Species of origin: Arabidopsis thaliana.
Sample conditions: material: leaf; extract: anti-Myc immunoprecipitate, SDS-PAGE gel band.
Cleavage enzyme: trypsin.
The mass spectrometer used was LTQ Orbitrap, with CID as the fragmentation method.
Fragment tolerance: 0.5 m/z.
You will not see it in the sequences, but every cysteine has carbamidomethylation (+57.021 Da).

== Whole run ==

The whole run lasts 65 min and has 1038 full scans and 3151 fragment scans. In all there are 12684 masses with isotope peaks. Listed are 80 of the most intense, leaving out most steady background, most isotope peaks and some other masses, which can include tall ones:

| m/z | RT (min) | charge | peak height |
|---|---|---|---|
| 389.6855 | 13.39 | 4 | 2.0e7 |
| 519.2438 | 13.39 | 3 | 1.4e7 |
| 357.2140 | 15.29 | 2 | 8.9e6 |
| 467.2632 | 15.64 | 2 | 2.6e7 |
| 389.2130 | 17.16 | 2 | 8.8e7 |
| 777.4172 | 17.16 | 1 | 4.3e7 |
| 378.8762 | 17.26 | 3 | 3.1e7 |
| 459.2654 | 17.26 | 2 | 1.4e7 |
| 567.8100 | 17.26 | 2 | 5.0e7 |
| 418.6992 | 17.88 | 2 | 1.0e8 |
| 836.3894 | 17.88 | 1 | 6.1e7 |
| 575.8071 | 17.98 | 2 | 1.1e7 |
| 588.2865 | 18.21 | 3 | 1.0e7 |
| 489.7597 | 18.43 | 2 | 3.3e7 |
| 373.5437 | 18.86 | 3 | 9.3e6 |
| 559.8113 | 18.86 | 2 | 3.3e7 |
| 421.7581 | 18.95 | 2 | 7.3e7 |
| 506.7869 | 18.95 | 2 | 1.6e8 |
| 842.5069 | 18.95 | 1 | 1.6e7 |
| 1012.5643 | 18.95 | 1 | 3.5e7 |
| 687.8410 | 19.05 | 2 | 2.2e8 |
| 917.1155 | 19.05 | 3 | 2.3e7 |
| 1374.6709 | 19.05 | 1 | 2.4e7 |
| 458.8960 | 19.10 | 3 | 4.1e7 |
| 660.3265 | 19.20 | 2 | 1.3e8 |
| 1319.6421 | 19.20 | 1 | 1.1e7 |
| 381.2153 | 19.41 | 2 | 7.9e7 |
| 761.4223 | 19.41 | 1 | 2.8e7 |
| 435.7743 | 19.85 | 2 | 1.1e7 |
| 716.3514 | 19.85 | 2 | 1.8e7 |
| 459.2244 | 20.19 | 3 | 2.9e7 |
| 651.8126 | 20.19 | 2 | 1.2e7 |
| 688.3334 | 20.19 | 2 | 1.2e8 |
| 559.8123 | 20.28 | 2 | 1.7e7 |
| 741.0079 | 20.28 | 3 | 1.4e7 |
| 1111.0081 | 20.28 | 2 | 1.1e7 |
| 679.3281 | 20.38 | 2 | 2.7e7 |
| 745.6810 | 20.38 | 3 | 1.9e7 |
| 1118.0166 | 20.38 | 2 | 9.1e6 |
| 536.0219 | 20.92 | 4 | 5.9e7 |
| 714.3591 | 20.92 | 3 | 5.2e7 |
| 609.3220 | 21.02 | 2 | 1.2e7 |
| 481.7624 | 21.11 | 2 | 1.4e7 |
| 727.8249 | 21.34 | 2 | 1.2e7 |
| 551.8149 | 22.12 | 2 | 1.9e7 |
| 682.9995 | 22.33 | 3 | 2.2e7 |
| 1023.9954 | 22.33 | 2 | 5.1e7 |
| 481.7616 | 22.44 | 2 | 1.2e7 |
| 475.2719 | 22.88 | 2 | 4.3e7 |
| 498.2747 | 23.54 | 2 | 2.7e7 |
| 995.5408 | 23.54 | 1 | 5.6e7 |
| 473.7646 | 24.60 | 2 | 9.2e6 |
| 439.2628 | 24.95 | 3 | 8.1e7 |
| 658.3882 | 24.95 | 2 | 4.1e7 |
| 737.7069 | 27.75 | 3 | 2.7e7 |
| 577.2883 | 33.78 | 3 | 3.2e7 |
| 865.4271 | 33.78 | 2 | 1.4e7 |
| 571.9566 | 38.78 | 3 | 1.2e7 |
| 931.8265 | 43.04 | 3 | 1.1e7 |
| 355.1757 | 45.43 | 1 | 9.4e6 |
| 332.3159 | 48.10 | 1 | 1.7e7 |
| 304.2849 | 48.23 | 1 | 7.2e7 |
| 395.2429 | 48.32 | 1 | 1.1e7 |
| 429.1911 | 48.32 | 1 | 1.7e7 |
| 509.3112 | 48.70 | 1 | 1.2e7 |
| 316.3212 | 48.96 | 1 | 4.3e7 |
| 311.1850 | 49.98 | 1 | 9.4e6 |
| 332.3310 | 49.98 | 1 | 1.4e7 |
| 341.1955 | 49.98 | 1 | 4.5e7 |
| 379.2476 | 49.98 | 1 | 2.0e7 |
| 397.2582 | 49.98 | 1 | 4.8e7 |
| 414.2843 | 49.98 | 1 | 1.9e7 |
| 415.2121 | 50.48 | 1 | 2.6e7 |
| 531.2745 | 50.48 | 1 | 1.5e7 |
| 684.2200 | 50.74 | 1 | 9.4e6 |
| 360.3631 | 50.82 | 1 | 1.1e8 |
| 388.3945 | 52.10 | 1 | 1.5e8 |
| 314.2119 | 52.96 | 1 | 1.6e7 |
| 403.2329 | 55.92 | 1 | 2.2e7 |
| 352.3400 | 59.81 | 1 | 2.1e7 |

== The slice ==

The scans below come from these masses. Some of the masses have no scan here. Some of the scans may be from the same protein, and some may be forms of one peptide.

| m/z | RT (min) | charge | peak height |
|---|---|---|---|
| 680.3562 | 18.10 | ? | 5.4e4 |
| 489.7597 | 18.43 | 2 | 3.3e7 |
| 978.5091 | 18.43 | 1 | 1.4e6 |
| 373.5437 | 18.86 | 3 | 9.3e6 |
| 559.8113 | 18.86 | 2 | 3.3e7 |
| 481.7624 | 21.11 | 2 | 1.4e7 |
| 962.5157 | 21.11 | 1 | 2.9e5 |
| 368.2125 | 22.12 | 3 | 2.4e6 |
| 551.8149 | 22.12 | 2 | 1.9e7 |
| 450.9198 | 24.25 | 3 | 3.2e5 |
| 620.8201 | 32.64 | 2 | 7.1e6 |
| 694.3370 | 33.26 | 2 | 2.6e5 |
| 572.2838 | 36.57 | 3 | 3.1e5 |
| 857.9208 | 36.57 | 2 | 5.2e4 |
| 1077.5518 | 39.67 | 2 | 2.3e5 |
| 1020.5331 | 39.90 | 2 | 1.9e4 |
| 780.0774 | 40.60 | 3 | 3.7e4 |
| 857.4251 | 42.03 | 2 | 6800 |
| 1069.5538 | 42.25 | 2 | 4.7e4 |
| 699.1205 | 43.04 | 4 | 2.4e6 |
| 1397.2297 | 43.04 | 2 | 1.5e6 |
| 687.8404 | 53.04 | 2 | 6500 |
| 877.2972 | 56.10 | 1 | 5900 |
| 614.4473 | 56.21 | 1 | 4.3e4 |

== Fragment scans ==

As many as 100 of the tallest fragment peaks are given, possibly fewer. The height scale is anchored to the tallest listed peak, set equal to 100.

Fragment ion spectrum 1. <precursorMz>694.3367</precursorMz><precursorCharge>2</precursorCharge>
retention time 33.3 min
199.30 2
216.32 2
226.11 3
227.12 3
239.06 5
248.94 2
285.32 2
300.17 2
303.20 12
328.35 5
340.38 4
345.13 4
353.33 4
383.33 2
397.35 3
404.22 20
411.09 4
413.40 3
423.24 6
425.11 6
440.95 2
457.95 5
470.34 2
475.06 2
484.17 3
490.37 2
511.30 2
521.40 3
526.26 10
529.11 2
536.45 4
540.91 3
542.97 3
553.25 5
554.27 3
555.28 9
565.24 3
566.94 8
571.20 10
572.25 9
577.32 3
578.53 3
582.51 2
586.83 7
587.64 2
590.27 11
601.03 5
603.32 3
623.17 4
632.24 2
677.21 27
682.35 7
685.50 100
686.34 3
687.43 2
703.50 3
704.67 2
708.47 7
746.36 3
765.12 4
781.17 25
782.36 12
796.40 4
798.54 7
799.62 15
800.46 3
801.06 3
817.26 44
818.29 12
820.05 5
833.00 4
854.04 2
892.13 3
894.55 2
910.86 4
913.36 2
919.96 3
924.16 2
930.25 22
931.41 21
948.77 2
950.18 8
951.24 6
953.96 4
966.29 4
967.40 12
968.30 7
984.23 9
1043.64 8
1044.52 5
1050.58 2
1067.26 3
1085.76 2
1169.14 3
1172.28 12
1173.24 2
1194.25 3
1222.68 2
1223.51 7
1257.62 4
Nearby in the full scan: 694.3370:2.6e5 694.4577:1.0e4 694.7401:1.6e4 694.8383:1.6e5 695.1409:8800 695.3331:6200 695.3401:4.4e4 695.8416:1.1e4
Rank 1: TNELLNLWTHM[+15.9949] (very strong, 99%)
Marked peaks: 303.20 is y2 | 345.13 is b3 | 404.22 is y3 | 553.25 is b5-H2O | 571.20 is b5 | 590.27 is y4 | 685.50 is precursor-H2O++ | 703.50 is y5 | 704.67 is y5 iso1 | 798.54 is b7 | 817.26 is y6 | 818.29 is y6 iso1 | 930.25 is y7 | 967.40 is b8-NH3 | 968.30 is b8-NH3 iso1 | 1043.64 is y8 | 1044.52 is y8 iso1 | 1222.68 is b10

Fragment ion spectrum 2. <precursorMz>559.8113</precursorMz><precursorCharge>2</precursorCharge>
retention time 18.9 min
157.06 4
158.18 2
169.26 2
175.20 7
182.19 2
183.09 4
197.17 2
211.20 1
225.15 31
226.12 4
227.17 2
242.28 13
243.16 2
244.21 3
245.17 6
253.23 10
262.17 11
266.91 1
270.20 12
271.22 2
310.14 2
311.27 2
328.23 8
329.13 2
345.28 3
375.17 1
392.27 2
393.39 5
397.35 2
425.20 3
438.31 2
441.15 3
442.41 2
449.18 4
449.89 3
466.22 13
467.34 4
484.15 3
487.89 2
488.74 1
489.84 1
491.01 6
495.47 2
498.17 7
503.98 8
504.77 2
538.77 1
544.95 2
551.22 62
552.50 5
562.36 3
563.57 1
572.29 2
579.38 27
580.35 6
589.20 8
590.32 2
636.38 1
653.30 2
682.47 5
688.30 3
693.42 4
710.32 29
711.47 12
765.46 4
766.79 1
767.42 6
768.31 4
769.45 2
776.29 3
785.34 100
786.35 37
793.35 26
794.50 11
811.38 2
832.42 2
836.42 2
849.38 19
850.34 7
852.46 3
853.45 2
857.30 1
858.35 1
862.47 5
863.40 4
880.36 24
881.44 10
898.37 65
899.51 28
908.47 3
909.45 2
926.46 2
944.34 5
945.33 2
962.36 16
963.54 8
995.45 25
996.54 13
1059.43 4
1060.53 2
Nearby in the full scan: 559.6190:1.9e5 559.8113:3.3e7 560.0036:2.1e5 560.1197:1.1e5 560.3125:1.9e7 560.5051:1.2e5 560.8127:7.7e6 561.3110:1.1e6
Rank 1: RIPVIMM[+15.9949]SR (strong, 90%) or RIPVIM[+15.9949]MSR (very weak, 10%)
Same sequence; the site is what is uncertain.
Marked peaks under the best match: 157.06 is y1-H2O | 175.20 is y1 | 242.28 is a2 | 245.17 is y2-NH3 | 253.23 is b2-NH3 | 262.17 is y2 | 270.20 is b2 | 425.20 is y7++ | 449.18 is b4-NH3 | 466.22 is b4 | 467.34 is b4 iso1 | 551.22 is precursor-H2O++ | 562.36 is b5-NH3 | 579.38 is b5 | 580.35 is b5 iso1 | 653.30 is y5 | 693.42 is b6-NH3 | 710.32 is b6 | 711.47 is b6 iso1 | 832.42 is y7-NH3 | 849.38 is y7 | 850.34 is y7 iso1 | 962.36 is y8 | 963.54 is y8 iso1

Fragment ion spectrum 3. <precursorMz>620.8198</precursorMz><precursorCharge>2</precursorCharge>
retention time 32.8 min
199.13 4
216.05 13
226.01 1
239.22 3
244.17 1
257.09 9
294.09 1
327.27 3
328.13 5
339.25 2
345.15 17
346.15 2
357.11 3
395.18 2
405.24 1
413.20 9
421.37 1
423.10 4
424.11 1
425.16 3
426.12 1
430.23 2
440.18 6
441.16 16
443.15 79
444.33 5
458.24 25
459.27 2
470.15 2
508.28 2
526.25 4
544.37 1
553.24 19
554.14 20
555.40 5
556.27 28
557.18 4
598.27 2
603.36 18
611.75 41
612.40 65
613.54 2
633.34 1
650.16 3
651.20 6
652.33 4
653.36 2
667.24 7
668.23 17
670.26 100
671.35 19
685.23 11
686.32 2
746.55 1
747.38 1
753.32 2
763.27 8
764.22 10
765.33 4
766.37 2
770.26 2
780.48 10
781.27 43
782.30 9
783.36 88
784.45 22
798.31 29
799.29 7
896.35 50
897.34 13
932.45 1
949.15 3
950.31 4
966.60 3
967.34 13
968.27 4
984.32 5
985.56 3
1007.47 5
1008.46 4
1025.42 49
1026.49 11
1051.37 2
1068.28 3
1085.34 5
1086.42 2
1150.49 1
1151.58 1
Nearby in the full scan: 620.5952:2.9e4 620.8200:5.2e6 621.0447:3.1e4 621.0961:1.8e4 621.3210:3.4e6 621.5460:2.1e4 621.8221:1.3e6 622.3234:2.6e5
Against scan 1, the neutral mass is about 147.03 Da lighter. Shared peaks include that scan's b3 and b7. Moved by the same mass: that scan's y3 to 257.09 (y2 here), y4 to 443.15 (y3 here), y5 to 556.27 (y4 here), y6 to 670.26 (y5 here), y7 to 783.36 (y6 here).
Rank 1: TNELLNLWTH (very strong, 99%)
Marked peaks: 199.13 is b2-NH3 | 216.05 is b2 | 257.09 is y2 | 328.13 is b3-NH3 | 345.15 is b3 | 425.16 is y3-H2O | 426.12 is y3-H2O iso1 | 430.23 is a4 | 440.18 is b4-H2O | 441.16 is b4-NH3 | 443.15 is y3 | 444.33 is y3 iso1 | 458.24 is b4 | 459.27 is b4 iso1 | 553.24 is b5-H2O | 554.14 is b5-NH3 | 556.27 is y4 | 557.18 is y4 iso1 | 611.75 is precursor-H2O++ | 667.24 is b6-H2O | 668.23 is b6-NH3 | 670.26 is y5 | 671.35 is y5 iso1 | 685.23 is b6 | 686.32 is b6 iso1 | 780.48 is b7-H2O | 781.27 is b7-NH3 | 782.30 is b7-NH3 iso1 | 783.36 is y6 | 784.45 is y6 iso1 | 798.31 is b7 | 799.29 is b7 iso1 | 896.35 is y7 | 897.34 is y7 iso1 | 966.60 is b8-H2O | 967.34 is b8-NH3 | 968.27 is b8-NH3 iso1 | 984.32 is b8 | 1007.47 is y8-H2O | 1025.42 is y8 | 1026.49 is y8 iso1 | 1085.34 is b9 | 1086.42 is b9 iso1

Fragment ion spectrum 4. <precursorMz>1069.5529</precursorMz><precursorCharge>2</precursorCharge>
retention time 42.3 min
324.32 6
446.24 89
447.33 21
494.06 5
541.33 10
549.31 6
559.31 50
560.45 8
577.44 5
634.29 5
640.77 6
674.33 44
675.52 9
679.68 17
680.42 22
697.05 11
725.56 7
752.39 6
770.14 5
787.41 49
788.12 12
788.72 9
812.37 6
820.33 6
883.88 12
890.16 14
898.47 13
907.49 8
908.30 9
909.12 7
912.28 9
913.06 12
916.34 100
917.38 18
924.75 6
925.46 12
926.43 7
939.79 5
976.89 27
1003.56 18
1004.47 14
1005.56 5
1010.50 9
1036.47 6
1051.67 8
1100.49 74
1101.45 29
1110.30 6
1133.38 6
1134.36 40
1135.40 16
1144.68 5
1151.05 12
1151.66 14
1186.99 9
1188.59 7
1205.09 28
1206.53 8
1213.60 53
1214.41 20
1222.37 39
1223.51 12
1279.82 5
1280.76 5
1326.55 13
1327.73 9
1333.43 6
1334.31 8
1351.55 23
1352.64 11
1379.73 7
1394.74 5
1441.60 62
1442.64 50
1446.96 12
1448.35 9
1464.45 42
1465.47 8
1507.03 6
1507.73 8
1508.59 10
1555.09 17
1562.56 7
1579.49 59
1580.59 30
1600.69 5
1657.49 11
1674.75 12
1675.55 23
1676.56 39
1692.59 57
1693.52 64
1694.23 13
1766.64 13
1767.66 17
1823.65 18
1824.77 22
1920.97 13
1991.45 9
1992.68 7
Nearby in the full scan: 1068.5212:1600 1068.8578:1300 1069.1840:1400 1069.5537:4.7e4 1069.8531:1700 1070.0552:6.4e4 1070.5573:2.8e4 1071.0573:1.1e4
Rank 1: NAEGPDIDIILAEIDLPMAK (very strong, 99%)
Marked peaks: 446.24 is y4 | 447.33 is y4 iso1 | 541.33 is y5-H2O | 559.31 is y5 | 560.45 is y5 iso1 | 674.33 is y6 | 675.52 is y6 iso1 | 697.05 is b7 | 787.41 is y7 | 812.37 is b8 | 883.88 is y16++ | 898.47 is y8-H2O | 907.49 is b9-H2O | 908.30 is b9-NH3 | 912.28 is y17++ | 916.34 is y8 | 917.38 is y8 iso1 | 925.46 is b9 | 926.43 is b9 iso1 | 976.89 is y18++ | 1003.56 is y19-H2O++ | 1100.49 is y10 | 1101.45 is y10 iso1 | 1133.38 is b11-H2O | 1134.36 is b11-NH3 | 1135.40 is b11-NH3 iso1 | 1151.66 is b11 | 1213.60 is y11 | 1214.41 is y11 iso1 | 1222.37 is b12 | 1223.51 is b12 iso1 | 1326.55 is y12 | 1327.73 is y12 iso1 | 1333.43 is b13-H2O | 1351.55 is b13 | 1352.64 is b13 iso1 | 1441.60 is y13 | 1442.64 is y13 iso1 | 1464.45 is b14 | 1465.47 is b14 iso1 | 1562.56 is b15-NH3 | 1579.49 is b15 | 1580.59 is b15 iso1 | 1674.75 is b16-H2O | 1692.59 is b16 | 1693.52 is b16 iso1 | 1766.64 is y16 | 1767.66 is y16 iso1 | 1823.65 is y17 | 1824.77 is y17 iso1 | 1920.97 is b18

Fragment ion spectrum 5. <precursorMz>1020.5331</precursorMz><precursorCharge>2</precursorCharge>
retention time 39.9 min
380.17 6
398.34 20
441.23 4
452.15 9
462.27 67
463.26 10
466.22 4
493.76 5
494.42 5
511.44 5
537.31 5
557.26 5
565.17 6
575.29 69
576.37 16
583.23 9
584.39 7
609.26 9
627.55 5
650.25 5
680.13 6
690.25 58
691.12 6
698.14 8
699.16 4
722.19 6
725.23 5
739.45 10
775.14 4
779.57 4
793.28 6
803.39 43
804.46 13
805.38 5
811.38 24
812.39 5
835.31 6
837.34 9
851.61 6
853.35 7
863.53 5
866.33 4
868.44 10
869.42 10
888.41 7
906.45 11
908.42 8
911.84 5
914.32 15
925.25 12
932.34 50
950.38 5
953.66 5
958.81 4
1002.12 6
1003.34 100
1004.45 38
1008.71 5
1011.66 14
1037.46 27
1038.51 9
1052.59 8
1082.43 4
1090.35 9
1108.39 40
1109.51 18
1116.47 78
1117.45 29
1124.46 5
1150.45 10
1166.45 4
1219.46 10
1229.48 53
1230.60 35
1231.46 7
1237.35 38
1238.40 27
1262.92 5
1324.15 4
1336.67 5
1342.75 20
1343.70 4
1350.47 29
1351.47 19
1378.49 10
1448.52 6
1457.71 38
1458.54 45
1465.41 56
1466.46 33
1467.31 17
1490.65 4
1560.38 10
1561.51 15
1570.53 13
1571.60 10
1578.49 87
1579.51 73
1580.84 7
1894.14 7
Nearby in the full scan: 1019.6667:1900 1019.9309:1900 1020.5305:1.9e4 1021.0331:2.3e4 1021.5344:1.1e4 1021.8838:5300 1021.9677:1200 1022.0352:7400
Rank 1: AEGPDIDIILAEIDLPM[+15.9949]AK (very strong, 98%)
Marked peaks: 452.15 is b5-H2O | 462.27 is y4 | 463.26 is y4 iso1 | 557.26 is y5-H2O | 565.17 is b6-H2O | 575.29 is y5 | 576.37 is y5 iso1 | 583.23 is b6 | 680.13 is b7-H2O | 690.25 is y6 | 691.12 is y6 iso1 | 698.14 is b7 | 699.16 is b7 iso1 | 793.28 is b8-H2O | 803.39 is y7 | 804.46 is y7 iso1 | 811.38 is b8 | 812.39 is b8 iso1 | 906.45 is b9-H2O | 914.32 is y8-H2O | 932.34 is y8 | 1003.34 is y9 | 1004.45 is y9 iso1 | 1011.66 is precursor-H2O++ | 1037.46 is b10 | 1038.51 is b10 iso1 | 1090.35 is b11-H2O | 1108.39 is b11 | 1109.51 is b11 iso1 | 1116.47 is y10 | 1117.45 is y10 iso1 | 1219.46 is b12-H2O | 1229.48 is y11 | 1230.60 is y11 iso1 | 1237.35 is b12 | 1238.40 is b12 iso1 | 1342.75 is y12 | 1343.70 is y12 iso1 | 1350.47 is b13 | 1351.47 is b13 iso1 | 1457.71 is y13 | 1465.41 is b14 | 1466.46 is b14 iso1 | 1570.53 is y14 | 1571.60 is y14 iso1 | 1578.49 is b15 | 1579.51 is b15 iso1

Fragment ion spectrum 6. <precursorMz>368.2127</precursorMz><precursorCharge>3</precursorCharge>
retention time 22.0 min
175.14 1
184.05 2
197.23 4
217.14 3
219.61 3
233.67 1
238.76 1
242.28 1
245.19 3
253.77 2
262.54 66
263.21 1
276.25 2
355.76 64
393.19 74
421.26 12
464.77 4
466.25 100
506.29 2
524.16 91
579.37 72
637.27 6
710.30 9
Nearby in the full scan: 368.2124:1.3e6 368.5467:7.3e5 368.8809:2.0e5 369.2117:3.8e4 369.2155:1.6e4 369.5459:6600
Against scan 2, this peptide measures about 15.99 Da lighter. The peaks in common include that scan's b4, b5 and b6. Moved by the same mass: that scan's y5 to 637.27.
Rank 1: RIPVIMMSR (very strong, 99%)
Marked peaks: 197.23 is y3++ | 245.19 is y2-NH3 | 262.54 is y4++ | 355.76 is b6++ | 393.19 is y3 | 421.26 is b7++ | 466.25 is b4 | 524.16 is y4 | 579.37 is b5 | 637.27 is y5 | 710.30 is b6

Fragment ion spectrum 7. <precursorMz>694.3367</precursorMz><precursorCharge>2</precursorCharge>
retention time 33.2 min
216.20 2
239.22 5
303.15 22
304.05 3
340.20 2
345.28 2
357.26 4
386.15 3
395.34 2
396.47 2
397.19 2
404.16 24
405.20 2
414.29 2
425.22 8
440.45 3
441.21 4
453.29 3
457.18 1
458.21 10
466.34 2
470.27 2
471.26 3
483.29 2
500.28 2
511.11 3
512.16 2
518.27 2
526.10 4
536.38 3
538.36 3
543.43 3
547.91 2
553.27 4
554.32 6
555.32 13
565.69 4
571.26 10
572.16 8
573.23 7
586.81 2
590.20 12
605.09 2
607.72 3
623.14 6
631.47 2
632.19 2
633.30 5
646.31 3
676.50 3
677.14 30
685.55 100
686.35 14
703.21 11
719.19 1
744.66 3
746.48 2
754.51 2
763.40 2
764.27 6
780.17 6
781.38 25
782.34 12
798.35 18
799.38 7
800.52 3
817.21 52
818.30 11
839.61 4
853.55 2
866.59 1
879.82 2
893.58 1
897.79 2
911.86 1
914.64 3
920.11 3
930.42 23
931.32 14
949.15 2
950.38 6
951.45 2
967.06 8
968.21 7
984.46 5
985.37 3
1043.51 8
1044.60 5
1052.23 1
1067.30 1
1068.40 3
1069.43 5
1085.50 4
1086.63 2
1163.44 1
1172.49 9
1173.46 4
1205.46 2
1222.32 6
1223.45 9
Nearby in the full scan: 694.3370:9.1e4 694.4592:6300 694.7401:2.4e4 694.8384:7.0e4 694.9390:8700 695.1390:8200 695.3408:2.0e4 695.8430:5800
Same precursor as scan 1 and at about the same time. Recurring here: scan 1's b7, y2, y3, y4, y5, y6, y7 and y8.
Rank 1: TNELLNLWTHM[+15.9949] (very strong, 99%)
Marked peaks: 303.15 is y2 | 386.15 is y3-H2O | 404.16 is y3 | 405.20 is y3 iso1 | 441.21 is b4-NH3 | 458.21 is b4 | 553.27 is b5-H2O | 554.32 is b5-NH3 | 571.26 is b5 | 586.81 is y9++ | 590.20 is y4 | 685.55 is precursor-H2O++ | 703.21 is y5 | 781.38 is b7-NH3 | 782.34 is b7-NH3 iso1 | 798.35 is b7 | 817.21 is y6 | 818.30 is y6 iso1 | 930.42 is y7 | 931.32 is y7 iso1 | 984.46 is b8 | 985.37 is b8 iso1 | 1043.51 is y8 | 1044.60 is y8 iso1 | 1085.50 is b9 | 1086.63 is b9 iso1 | 1172.49 is y9 | 1173.46 is y9 iso1 | 1205.46 is b10-NH3

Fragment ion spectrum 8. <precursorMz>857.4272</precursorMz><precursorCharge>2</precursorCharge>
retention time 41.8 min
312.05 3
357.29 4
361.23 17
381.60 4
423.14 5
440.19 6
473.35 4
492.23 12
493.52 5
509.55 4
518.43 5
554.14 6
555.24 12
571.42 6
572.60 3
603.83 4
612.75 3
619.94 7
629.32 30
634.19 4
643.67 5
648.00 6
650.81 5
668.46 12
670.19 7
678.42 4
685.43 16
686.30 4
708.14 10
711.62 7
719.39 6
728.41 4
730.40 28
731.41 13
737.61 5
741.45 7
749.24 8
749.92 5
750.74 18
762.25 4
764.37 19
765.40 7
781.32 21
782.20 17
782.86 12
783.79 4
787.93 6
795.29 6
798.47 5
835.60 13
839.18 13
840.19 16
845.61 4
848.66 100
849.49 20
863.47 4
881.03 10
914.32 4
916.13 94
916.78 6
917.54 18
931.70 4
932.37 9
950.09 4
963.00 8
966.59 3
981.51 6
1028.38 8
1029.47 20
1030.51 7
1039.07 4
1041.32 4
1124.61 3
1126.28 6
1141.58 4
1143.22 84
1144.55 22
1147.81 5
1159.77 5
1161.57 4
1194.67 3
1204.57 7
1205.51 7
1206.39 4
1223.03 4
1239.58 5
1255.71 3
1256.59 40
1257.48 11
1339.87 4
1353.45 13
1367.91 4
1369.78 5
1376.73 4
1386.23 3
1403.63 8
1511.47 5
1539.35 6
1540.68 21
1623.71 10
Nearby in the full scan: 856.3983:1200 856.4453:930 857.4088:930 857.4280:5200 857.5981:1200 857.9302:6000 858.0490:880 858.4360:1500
Compared with scan 3, the neutral mass is about 473.21 Da heavier. The peaks in common include that scan's b7. Moved by the same mass: that scan's y2 to 730.40 (y5 here), y3 to 916.13 (y6 here), y4 to 1029.47 (y7 here), y5 to 1143.22 (y8 here), y6 to 1256.59 (y9 here).
Rank 1: TNELLNLWTHMWR (very strong, 99%)
Marked peaks: 361.23 is y2 | 440.19 is b4-H2O | 492.23 is y3 | 554.14 is b5-NH3 | 571.42 is b5 | 629.32 is y4 | 668.46 is b6-NH3 or b11-H2O++ | 685.43 is b6 or y10++ | 730.40 is y5 | 731.41 is y5 iso1 | 781.32 is b7-NH3 | 798.47 is b7 | 848.66 is precursor-H2O++ | 916.13 is y6 | 966.59 is b8-H2O | 1029.47 is y7 | 1030.51 is y7 iso1 | 1143.22 is y8 | 1204.57 is b10-H2O | 1239.58 is y9-NH3 | 1256.59 is y9 | 1257.48 is y9 iso1 | 1353.45 is b11 | 1369.78 is y10

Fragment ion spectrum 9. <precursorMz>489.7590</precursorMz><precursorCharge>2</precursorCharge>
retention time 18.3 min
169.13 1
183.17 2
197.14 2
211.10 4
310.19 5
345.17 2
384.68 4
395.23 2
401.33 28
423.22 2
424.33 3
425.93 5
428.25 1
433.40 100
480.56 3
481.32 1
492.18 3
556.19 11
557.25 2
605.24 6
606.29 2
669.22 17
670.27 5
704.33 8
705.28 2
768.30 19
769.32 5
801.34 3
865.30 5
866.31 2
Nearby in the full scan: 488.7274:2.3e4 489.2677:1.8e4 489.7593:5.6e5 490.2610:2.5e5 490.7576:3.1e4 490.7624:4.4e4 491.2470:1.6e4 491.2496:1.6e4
Rank 1: IPVIM[+15.9949]M[+15.9949]SR (very strong, 99%)
Marked peaks: 211.10 is b2 | 310.19 is b3 | 384.68 is y6++ | 423.22 is b4 | 424.33 is y7-H2O++ | 433.40 is y7++ | 556.19 is y4 | 557.25 is y4 iso1 | 669.22 is y5 | 670.27 is y5 iso1 | 768.30 is y6 | 769.32 is y6 iso1 | 865.30 is y7 | 866.31 is y7 iso1

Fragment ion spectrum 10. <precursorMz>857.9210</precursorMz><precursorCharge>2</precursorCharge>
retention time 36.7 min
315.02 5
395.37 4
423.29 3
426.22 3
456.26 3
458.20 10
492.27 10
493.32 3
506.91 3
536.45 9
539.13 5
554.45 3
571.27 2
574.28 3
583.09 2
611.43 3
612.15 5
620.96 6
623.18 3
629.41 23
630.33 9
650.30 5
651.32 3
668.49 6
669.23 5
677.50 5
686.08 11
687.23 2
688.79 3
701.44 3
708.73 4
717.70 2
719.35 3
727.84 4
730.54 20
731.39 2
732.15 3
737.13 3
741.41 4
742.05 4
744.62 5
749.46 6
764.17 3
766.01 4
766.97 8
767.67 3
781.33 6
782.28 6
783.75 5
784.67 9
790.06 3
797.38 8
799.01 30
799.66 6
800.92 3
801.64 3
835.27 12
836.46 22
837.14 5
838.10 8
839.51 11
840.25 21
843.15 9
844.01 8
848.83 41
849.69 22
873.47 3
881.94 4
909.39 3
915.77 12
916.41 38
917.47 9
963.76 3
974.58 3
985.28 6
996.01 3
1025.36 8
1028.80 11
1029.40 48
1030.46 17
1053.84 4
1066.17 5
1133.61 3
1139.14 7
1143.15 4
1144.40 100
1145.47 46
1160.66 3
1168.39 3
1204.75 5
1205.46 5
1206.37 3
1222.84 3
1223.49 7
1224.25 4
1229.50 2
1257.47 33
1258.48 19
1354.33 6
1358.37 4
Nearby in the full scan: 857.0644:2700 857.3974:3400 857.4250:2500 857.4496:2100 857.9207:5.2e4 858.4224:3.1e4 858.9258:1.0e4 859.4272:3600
Relative to scan 8, this peptide measures about 0.99 Da heavier. Shared peaks include that scan's b5, y3, y5, y6 and y7.
Rank 1: TNELLN[+0.9840]LWTHMWR (very strong, 98%)
Marked peaks: 458.20 is b4 | 492.27 is y3 | 493.32 is y3 iso1 | 571.27 is b5 | 629.41 is y4 or y9++ | 669.23 is b6-NH3 | 686.08 is b6 or y10++ | 730.54 is y5 | 731.39 is y5 iso1 | 781.33 is b7-H2O | 848.83 is precursor-H2O++ | 916.41 is y6 | 917.47 is y6 iso1 | 1029.40 is y7 | 1030.46 is y7 iso1 | 1144.40 is y8 | 1145.47 is y8 iso1 | 1205.46 is b10-H2O | 1223.49 is b10 | 1257.47 is y9 | 1258.48 is y9 iso1

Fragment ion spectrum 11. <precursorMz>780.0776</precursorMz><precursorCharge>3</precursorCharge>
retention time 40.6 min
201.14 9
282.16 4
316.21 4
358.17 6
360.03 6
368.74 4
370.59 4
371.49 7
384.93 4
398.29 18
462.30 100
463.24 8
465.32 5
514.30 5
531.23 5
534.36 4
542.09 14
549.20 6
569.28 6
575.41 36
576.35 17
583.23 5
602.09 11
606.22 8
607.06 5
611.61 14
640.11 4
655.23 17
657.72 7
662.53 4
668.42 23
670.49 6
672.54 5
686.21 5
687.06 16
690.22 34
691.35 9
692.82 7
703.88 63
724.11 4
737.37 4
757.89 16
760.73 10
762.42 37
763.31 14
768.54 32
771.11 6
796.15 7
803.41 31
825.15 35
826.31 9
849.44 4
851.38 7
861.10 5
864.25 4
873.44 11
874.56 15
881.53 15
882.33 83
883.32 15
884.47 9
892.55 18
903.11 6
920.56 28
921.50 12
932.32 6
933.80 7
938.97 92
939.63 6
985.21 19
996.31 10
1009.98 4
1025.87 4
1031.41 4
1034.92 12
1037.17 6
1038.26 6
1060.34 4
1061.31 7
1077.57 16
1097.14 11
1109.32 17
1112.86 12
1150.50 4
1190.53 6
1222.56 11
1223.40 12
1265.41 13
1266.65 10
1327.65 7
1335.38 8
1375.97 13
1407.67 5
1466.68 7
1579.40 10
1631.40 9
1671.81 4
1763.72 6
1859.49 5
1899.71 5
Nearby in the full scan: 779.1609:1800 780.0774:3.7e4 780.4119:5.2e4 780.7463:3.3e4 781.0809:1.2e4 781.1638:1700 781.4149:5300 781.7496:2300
Compared with scan 5, the neutral mass is about 298.16 Da heavier. Recurring here: scan 5's y4, y5, y6 and y7. Shifted by that mass: scan 5's b6 to 881.53 (b9 here), b7 to 996.31 (b10 here).
Rank 1: ALNAEGPDIDIILAEIDLPM[+15.9949]AK (very strong, 98%)
Marked peaks: 201.14 is y2-NH3 | 282.16 is b3-NH3 | 462.30 is y4 | 463.24 is y4 iso1 | 575.41 is y5 | 576.35 is y5 iso1 | 668.42 is b13++ | 690.22 is y6 | 691.35 is y6 iso1 | 703.88 is b14++ | 768.54 is b15++ or b8 | 803.41 is y7 | 825.15 is b16++ | 873.44 is b17-H2O++ | 881.53 is b9 | 882.33 is b17++ | 920.56 is y17++ | 938.97 is b18++ | 985.21 is y18++ | 996.31 is b10 | 1061.31 is b20++ | 1077.57 is y20++ | 1222.56 is b12

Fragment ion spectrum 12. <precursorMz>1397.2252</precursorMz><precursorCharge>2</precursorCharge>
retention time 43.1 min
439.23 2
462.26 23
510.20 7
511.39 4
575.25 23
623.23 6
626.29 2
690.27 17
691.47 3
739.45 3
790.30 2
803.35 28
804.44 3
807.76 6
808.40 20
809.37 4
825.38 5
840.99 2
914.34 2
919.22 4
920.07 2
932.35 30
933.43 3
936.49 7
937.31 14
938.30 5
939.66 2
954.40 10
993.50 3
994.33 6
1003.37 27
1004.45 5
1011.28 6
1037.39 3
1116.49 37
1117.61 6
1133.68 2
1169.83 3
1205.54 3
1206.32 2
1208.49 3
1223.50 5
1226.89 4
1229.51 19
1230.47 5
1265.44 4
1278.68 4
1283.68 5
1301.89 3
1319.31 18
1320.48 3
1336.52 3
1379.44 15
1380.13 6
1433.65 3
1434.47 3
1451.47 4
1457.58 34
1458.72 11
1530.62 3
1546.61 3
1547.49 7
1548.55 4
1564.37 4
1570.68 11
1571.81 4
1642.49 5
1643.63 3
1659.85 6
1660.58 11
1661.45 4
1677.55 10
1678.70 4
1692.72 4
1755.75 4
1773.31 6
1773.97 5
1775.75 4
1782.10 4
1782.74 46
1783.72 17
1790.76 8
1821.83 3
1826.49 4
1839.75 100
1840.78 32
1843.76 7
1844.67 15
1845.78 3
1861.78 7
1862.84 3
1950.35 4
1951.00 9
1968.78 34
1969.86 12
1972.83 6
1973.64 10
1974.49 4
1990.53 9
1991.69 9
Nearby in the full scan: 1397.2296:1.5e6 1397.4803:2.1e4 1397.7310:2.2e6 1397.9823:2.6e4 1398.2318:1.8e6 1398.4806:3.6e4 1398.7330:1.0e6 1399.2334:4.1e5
Compared with scan 11, the neutral mass is about 455.22 Da heavier. Recurring here: scan 11's y4, y5, y6 and y7. Shifted by that mass: that scan's b9 to 1336.52 (b13 here), b10 to 1451.47 (b14 here), b12 to 1677.55 (b16 here).
Rank 1: QVIDALNAEGPDIDIILAEIDLPM[+15.9949]AK (strong, 90%)
Marked peaks: 439.23 is b4-NH3 | 462.26 is y4 | 510.20 is b5-NH3 | 575.25 is y5 | 623.23 is b6-NH3 | 690.27 is y6 | 691.47 is y6 iso1 | 803.35 is y7 | 804.44 is y7 iso1 | 808.40 is b8-NH3 | 809.37 is b8-NH3 iso1 | 825.38 is b8 | 914.34 is y8-H2O | 932.35 is y8 | 933.43 is y8 iso1 | 937.31 is b9-NH3 | 938.30 is b9-NH3 iso1 | 954.40 is b9 | 993.50 is b10-H2O | 994.33 is b10-NH3 | 1003.37 is y9 | 1004.45 is y9 iso1 | 1011.28 is b10 | 1116.49 is y10 | 1117.61 is y10 iso1 | 1205.54 is b12-H2O | 1223.50 is b12 | 1229.51 is y11 | 1230.47 is y11 iso1 | 1283.68 is y24++ | 1319.31 is b13-NH3 | 1320.48 is b13-NH3 iso1 | 1336.52 is b13 | 1433.65 is b14-H2O | 1451.47 is b14 | 1457.58 is y13 | 1458.72 is y13 iso1 | 1546.61 is b15-H2O | 1570.68 is y14 | 1571.81 is y14 iso1 | 1659.85 is b16-H2O | 1660.58 is b16-NH3 | 1661.45 is b16-NH3 iso1 | 1677.55 is b16 | 1678.70 is b16 iso1 | 1782.74 is y16 | 1783.72 is y16 iso1 | 1790.76 is b17 | 1821.83 is y17-H2O | 1839.75 is y17 | 1840.78 is y17 iso1 | 1843.76 is b18-H2O | 1844.67 is b18-NH3 | 1845.78 is b18-NH3 iso1 | 1861.78 is b18 | 1862.84 is b18 iso1 | 1951.00 is y18-H2O | 1968.78 is y18 | 1969.86 is y18 iso1 | 1972.83 is b19-H2O

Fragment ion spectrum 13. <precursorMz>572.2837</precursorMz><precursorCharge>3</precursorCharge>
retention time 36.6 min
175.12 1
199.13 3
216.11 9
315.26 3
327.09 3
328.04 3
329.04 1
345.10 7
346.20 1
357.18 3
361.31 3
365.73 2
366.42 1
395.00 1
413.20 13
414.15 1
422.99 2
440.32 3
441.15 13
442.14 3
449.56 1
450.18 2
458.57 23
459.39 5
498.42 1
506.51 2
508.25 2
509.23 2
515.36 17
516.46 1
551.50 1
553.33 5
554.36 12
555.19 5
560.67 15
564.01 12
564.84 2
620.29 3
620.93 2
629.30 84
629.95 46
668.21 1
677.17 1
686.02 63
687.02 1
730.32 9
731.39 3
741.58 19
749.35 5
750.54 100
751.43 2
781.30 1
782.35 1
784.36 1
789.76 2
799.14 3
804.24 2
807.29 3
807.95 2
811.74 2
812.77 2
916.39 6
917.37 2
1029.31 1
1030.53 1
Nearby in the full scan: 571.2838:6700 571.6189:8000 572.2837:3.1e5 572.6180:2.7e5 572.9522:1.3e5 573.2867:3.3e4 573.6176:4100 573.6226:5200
Compared with scan 8, this peptide measures about 0.99 Da heavier. Recurring here: that scan's y2, y4, y5 and y6.
Rank 1: TNELLN[+0.9840]LWTHMWR (moderate, 70%)
Marked peaks: 199.13 is b2-NH3 | 216.11 is b2 | 315.26 is y4++ | 327.09 is b3-H2O | 328.04 is b3-NH3 | 345.10 is b3 | 361.31 is y2 | 365.73 is y5++ | 441.15 is b4-NH3 | 442.14 is b4-NH3 iso1 | 458.57 is y6++ | 515.36 is y7++ | 553.33 is b5-H2O | 554.36 is b5-NH3 | 555.19 is b5-NH3 iso1 | 564.01 is y8-H2O++ | 620.29 is y9-H2O++ | 629.30 is y4 | 686.02 is y10++ | 730.32 is y5 | 731.39 is y5 iso1 | 741.58 is y11-H2O++ | 750.54 is y11++ | 807.29 is y12++ | 916.39 is y6 | 917.37 is y6 iso1

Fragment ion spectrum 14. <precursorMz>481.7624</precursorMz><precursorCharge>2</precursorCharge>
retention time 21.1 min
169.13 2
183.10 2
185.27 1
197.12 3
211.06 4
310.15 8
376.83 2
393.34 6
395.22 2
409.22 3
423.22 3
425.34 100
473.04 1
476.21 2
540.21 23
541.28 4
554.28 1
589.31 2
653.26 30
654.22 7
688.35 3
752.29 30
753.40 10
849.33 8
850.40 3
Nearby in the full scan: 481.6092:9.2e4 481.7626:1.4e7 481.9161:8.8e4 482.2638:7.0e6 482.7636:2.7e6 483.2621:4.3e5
Against scan 9, this peptide measures about 15.99 Da lighter. Recurring here: scan 9's b2, b3 and b4. Shifted by that mass, divided by the ion's charge: scan 9's y4 to 540.21, y5 to 653.26, y6 to 752.29, y6++ to 376.83, y7 to 849.33.
Rank 1: IPVIMM[+15.9949]SR (strong, 85%) or IPVIM[+15.9949]MSR (very weak, 15%)
Same sequence; the site is what is uncertain.
Marked peaks under the best match: 183.10 is a2 | 211.06 is b2 | 310.15 is b3 | 376.83 is y6++ | 409.22 is y3 | 423.22 is b4 | 425.34 is y7++ | 540.21 is y4 | 541.28 is y4 iso1 | 554.28 is b5 | 653.26 is y5 | 654.22 is y5 iso1 | 752.29 is y6 | 753.40 is y6 iso1 | 849.33 is y7 | 850.40 is y7 iso1

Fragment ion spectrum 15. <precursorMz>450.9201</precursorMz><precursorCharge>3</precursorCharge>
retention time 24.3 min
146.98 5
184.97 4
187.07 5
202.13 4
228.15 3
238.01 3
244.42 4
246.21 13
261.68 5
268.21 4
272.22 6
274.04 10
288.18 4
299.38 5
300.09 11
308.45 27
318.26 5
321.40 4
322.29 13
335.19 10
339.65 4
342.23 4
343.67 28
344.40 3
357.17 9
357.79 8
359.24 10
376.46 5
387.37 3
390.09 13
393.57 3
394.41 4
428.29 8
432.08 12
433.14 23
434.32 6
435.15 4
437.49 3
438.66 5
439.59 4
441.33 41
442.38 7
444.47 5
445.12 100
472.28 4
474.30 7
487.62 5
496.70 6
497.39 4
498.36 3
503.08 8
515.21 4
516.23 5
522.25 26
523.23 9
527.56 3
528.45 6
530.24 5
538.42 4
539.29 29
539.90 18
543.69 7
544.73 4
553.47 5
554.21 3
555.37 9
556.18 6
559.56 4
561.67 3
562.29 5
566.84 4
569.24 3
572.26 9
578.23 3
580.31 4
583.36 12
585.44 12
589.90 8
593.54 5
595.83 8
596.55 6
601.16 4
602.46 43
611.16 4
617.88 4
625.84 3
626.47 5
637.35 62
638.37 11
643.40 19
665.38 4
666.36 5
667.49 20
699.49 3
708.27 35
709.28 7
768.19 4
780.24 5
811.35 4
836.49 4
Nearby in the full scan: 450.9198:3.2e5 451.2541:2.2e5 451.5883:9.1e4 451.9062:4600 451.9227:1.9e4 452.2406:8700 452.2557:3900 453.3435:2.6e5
Rank 1: CLKLGAADYLVK (very strong, 99%)
Marked peaks: 246.21 is y2 | 274.04 is b2 | 322.29 is b6++ | 359.24 is y3 | 390.09 is y7++ | 445.12 is precursor-H2O+++ | 515.21 is b4 | 522.25 is y4 | 523.23 is y4 iso1 | 539.29 is y10++ | 555.37 is b5-NH3 | 572.26 is b5 | 602.46 is b11++ | 637.35 is y5 | 638.37 is y5 iso1 | 643.40 is b6 | 708.27 is y6 | 709.28 is y6 iso1 | 836.49 is y8

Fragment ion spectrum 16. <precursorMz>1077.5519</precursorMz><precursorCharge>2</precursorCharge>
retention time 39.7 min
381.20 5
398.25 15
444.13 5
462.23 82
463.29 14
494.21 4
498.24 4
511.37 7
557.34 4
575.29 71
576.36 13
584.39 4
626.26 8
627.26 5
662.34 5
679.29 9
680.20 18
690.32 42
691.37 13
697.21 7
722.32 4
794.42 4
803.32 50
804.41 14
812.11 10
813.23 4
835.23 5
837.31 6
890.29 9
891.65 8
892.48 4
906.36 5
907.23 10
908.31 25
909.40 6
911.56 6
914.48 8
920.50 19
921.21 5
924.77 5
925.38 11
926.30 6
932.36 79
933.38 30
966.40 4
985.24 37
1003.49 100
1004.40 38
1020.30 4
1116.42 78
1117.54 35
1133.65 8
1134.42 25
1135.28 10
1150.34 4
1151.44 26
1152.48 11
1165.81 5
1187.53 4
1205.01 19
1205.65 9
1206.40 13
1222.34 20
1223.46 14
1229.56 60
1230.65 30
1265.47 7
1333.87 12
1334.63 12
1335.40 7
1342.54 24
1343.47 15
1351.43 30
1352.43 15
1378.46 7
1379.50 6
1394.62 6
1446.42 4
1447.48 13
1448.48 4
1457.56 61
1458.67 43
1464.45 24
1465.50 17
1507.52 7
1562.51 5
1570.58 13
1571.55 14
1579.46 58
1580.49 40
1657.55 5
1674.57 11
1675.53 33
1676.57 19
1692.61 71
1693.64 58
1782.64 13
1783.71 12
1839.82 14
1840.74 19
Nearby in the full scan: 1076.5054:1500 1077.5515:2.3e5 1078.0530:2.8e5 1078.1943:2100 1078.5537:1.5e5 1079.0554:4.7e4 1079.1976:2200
Against scan 4, this peptide measures about 16.00 Da heavier. The peaks in common include scan 4's b8, b9, b11, b12, b13, b14, b15 and b16. Shifted by that mass: scan 4's y4 to 462.23, y5 to 575.29, y6 to 690.32, y7 to 803.32, y8 to 932.36.
Rank 1: NAEGPDIDIILAEIDLPM[+15.9949]AK (very strong, 98%)
Marked peaks: 444.13 is y4-H2O | 462.23 is y4 | 463.29 is y4 iso1 | 575.29 is y5 | 576.36 is y5 iso1 | 679.29 is b7-H2O | 680.20 is b7-NH3 | 690.32 is y6 | 691.37 is y6 iso1 | 697.21 is b7 | 803.32 is y7 | 804.41 is y7 iso1 | 812.11 is b8 | 813.23 is b8 iso1 | 907.23 is b9-H2O | 908.31 is b9-NH3 | 909.40 is b9-NH3 iso1 | 914.48 is y8-H2O | 920.50 is y17++ | 925.38 is b9 | 926.30 is b9 iso1 | 932.36 is y8 | 933.38 is y8 iso1 | 985.24 is y18++ | 1003.49 is y9 | 1004.40 is y9 iso1 | 1116.42 is y10 | 1117.54 is y10 iso1 | 1133.65 is b11-H2O | 1134.42 is b11-NH3 | 1135.28 is b11-NH3 iso1 | 1151.44 is b11 | 1152.48 is b11 iso1 | 1222.34 is b12 | 1223.46 is b12 iso1 | 1229.56 is y11 | 1230.65 is y11 iso1 | 1342.54 is y12 | 1343.47 is y12 iso1 | 1351.43 is b13 | 1352.43 is b13 iso1 | 1447.48 is b14-NH3 | 1448.48 is b14-NH3 iso1 | 1457.56 is y13 | 1458.67 is y13 iso1 | 1464.45 is b14 | 1465.50 is b14 iso1 | 1562.51 is b15-NH3 | 1570.58 is y14 | 1571.55 is y14 iso1 | 1579.46 is b15 | 1580.49 is b15 iso1 | 1692.61 is b16 | 1693.64 is b16 iso1 | 1782.64 is y16 | 1783.71 is y16 iso1 | 1839.82 is y17 | 1840.74 is y17 iso1

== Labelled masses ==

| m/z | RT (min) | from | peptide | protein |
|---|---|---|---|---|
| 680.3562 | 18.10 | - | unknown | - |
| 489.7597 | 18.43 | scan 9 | IPVIM[+15.9949]M[+15.9949]SR | APRR1 |
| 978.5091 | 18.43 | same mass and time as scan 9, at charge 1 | IPVIM[+15.9949]M[+15.9949]SR | APRR1 |
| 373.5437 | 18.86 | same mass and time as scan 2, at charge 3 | RIPVIMM[+15.9949]SR (site uncertain) | APRR1 |
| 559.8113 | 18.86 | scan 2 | RIPVIMM[+15.9949]SR (site uncertain) | APRR1 |
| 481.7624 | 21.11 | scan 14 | IPVIMM[+15.9949]SR (site uncertain) | APRR1 |
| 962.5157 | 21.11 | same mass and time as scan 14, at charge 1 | IPVIMM[+15.9949]SR (site uncertain) | APRR1 |
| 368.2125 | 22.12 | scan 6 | RIPVIMMSR | APRR1 |
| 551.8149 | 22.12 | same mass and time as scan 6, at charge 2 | RIPVIMMSR | APRR1 |
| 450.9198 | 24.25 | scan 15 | CLKLGAADYLVK | APRR1 |
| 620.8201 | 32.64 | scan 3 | TNELLNLWTH | APRR1 |
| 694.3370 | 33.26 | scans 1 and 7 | TNELLNLWTHM[+15.9949] | APRR1 |
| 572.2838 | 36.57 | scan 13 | TNELLN[+0.9840]LWTHMWR (uncertain) | APRR1, if the peptide is right |
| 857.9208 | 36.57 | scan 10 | TNELLN[+0.9840]LWTHMWR | APRR1 |
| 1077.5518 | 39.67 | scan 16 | NAEGPDIDIILAEIDLPM[+15.9949]AK | APRR1 |
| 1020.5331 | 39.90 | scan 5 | AEGPDIDIILAEIDLPM[+15.9949]AK | APRR1 |
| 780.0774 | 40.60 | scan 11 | ALNAEGPDIDIILAEIDLPM[+15.9949]AK | APRR1 |
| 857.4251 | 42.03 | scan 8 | TNELLNLWTHMWR | APRR1 |
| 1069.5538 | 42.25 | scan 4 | NAEGPDIDIILAEIDLPMAK | APRR1 |
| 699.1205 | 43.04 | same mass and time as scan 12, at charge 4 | QVIDALNAEGPDIDIILAEIDLPM[+15.9949]AK | APRR1 |
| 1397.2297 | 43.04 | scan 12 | QVIDALNAEGPDIDIILAEIDLPM[+15.9949]AK | APRR1 |
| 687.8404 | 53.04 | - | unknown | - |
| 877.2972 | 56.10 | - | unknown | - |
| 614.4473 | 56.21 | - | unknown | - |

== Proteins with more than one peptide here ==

- Scans 1, 2, 3, 4, 5, 6, 7, 8, 9, 10, 11, 12, 14, 15 and 16: 10 peptides of Two-component response regulator-like APRR1 (APRR1, Q9LKL2). These scans cover residues 53-78, 94-102, 112-123 and 127-139 of its 618 residues. Scan 13 may belong here too.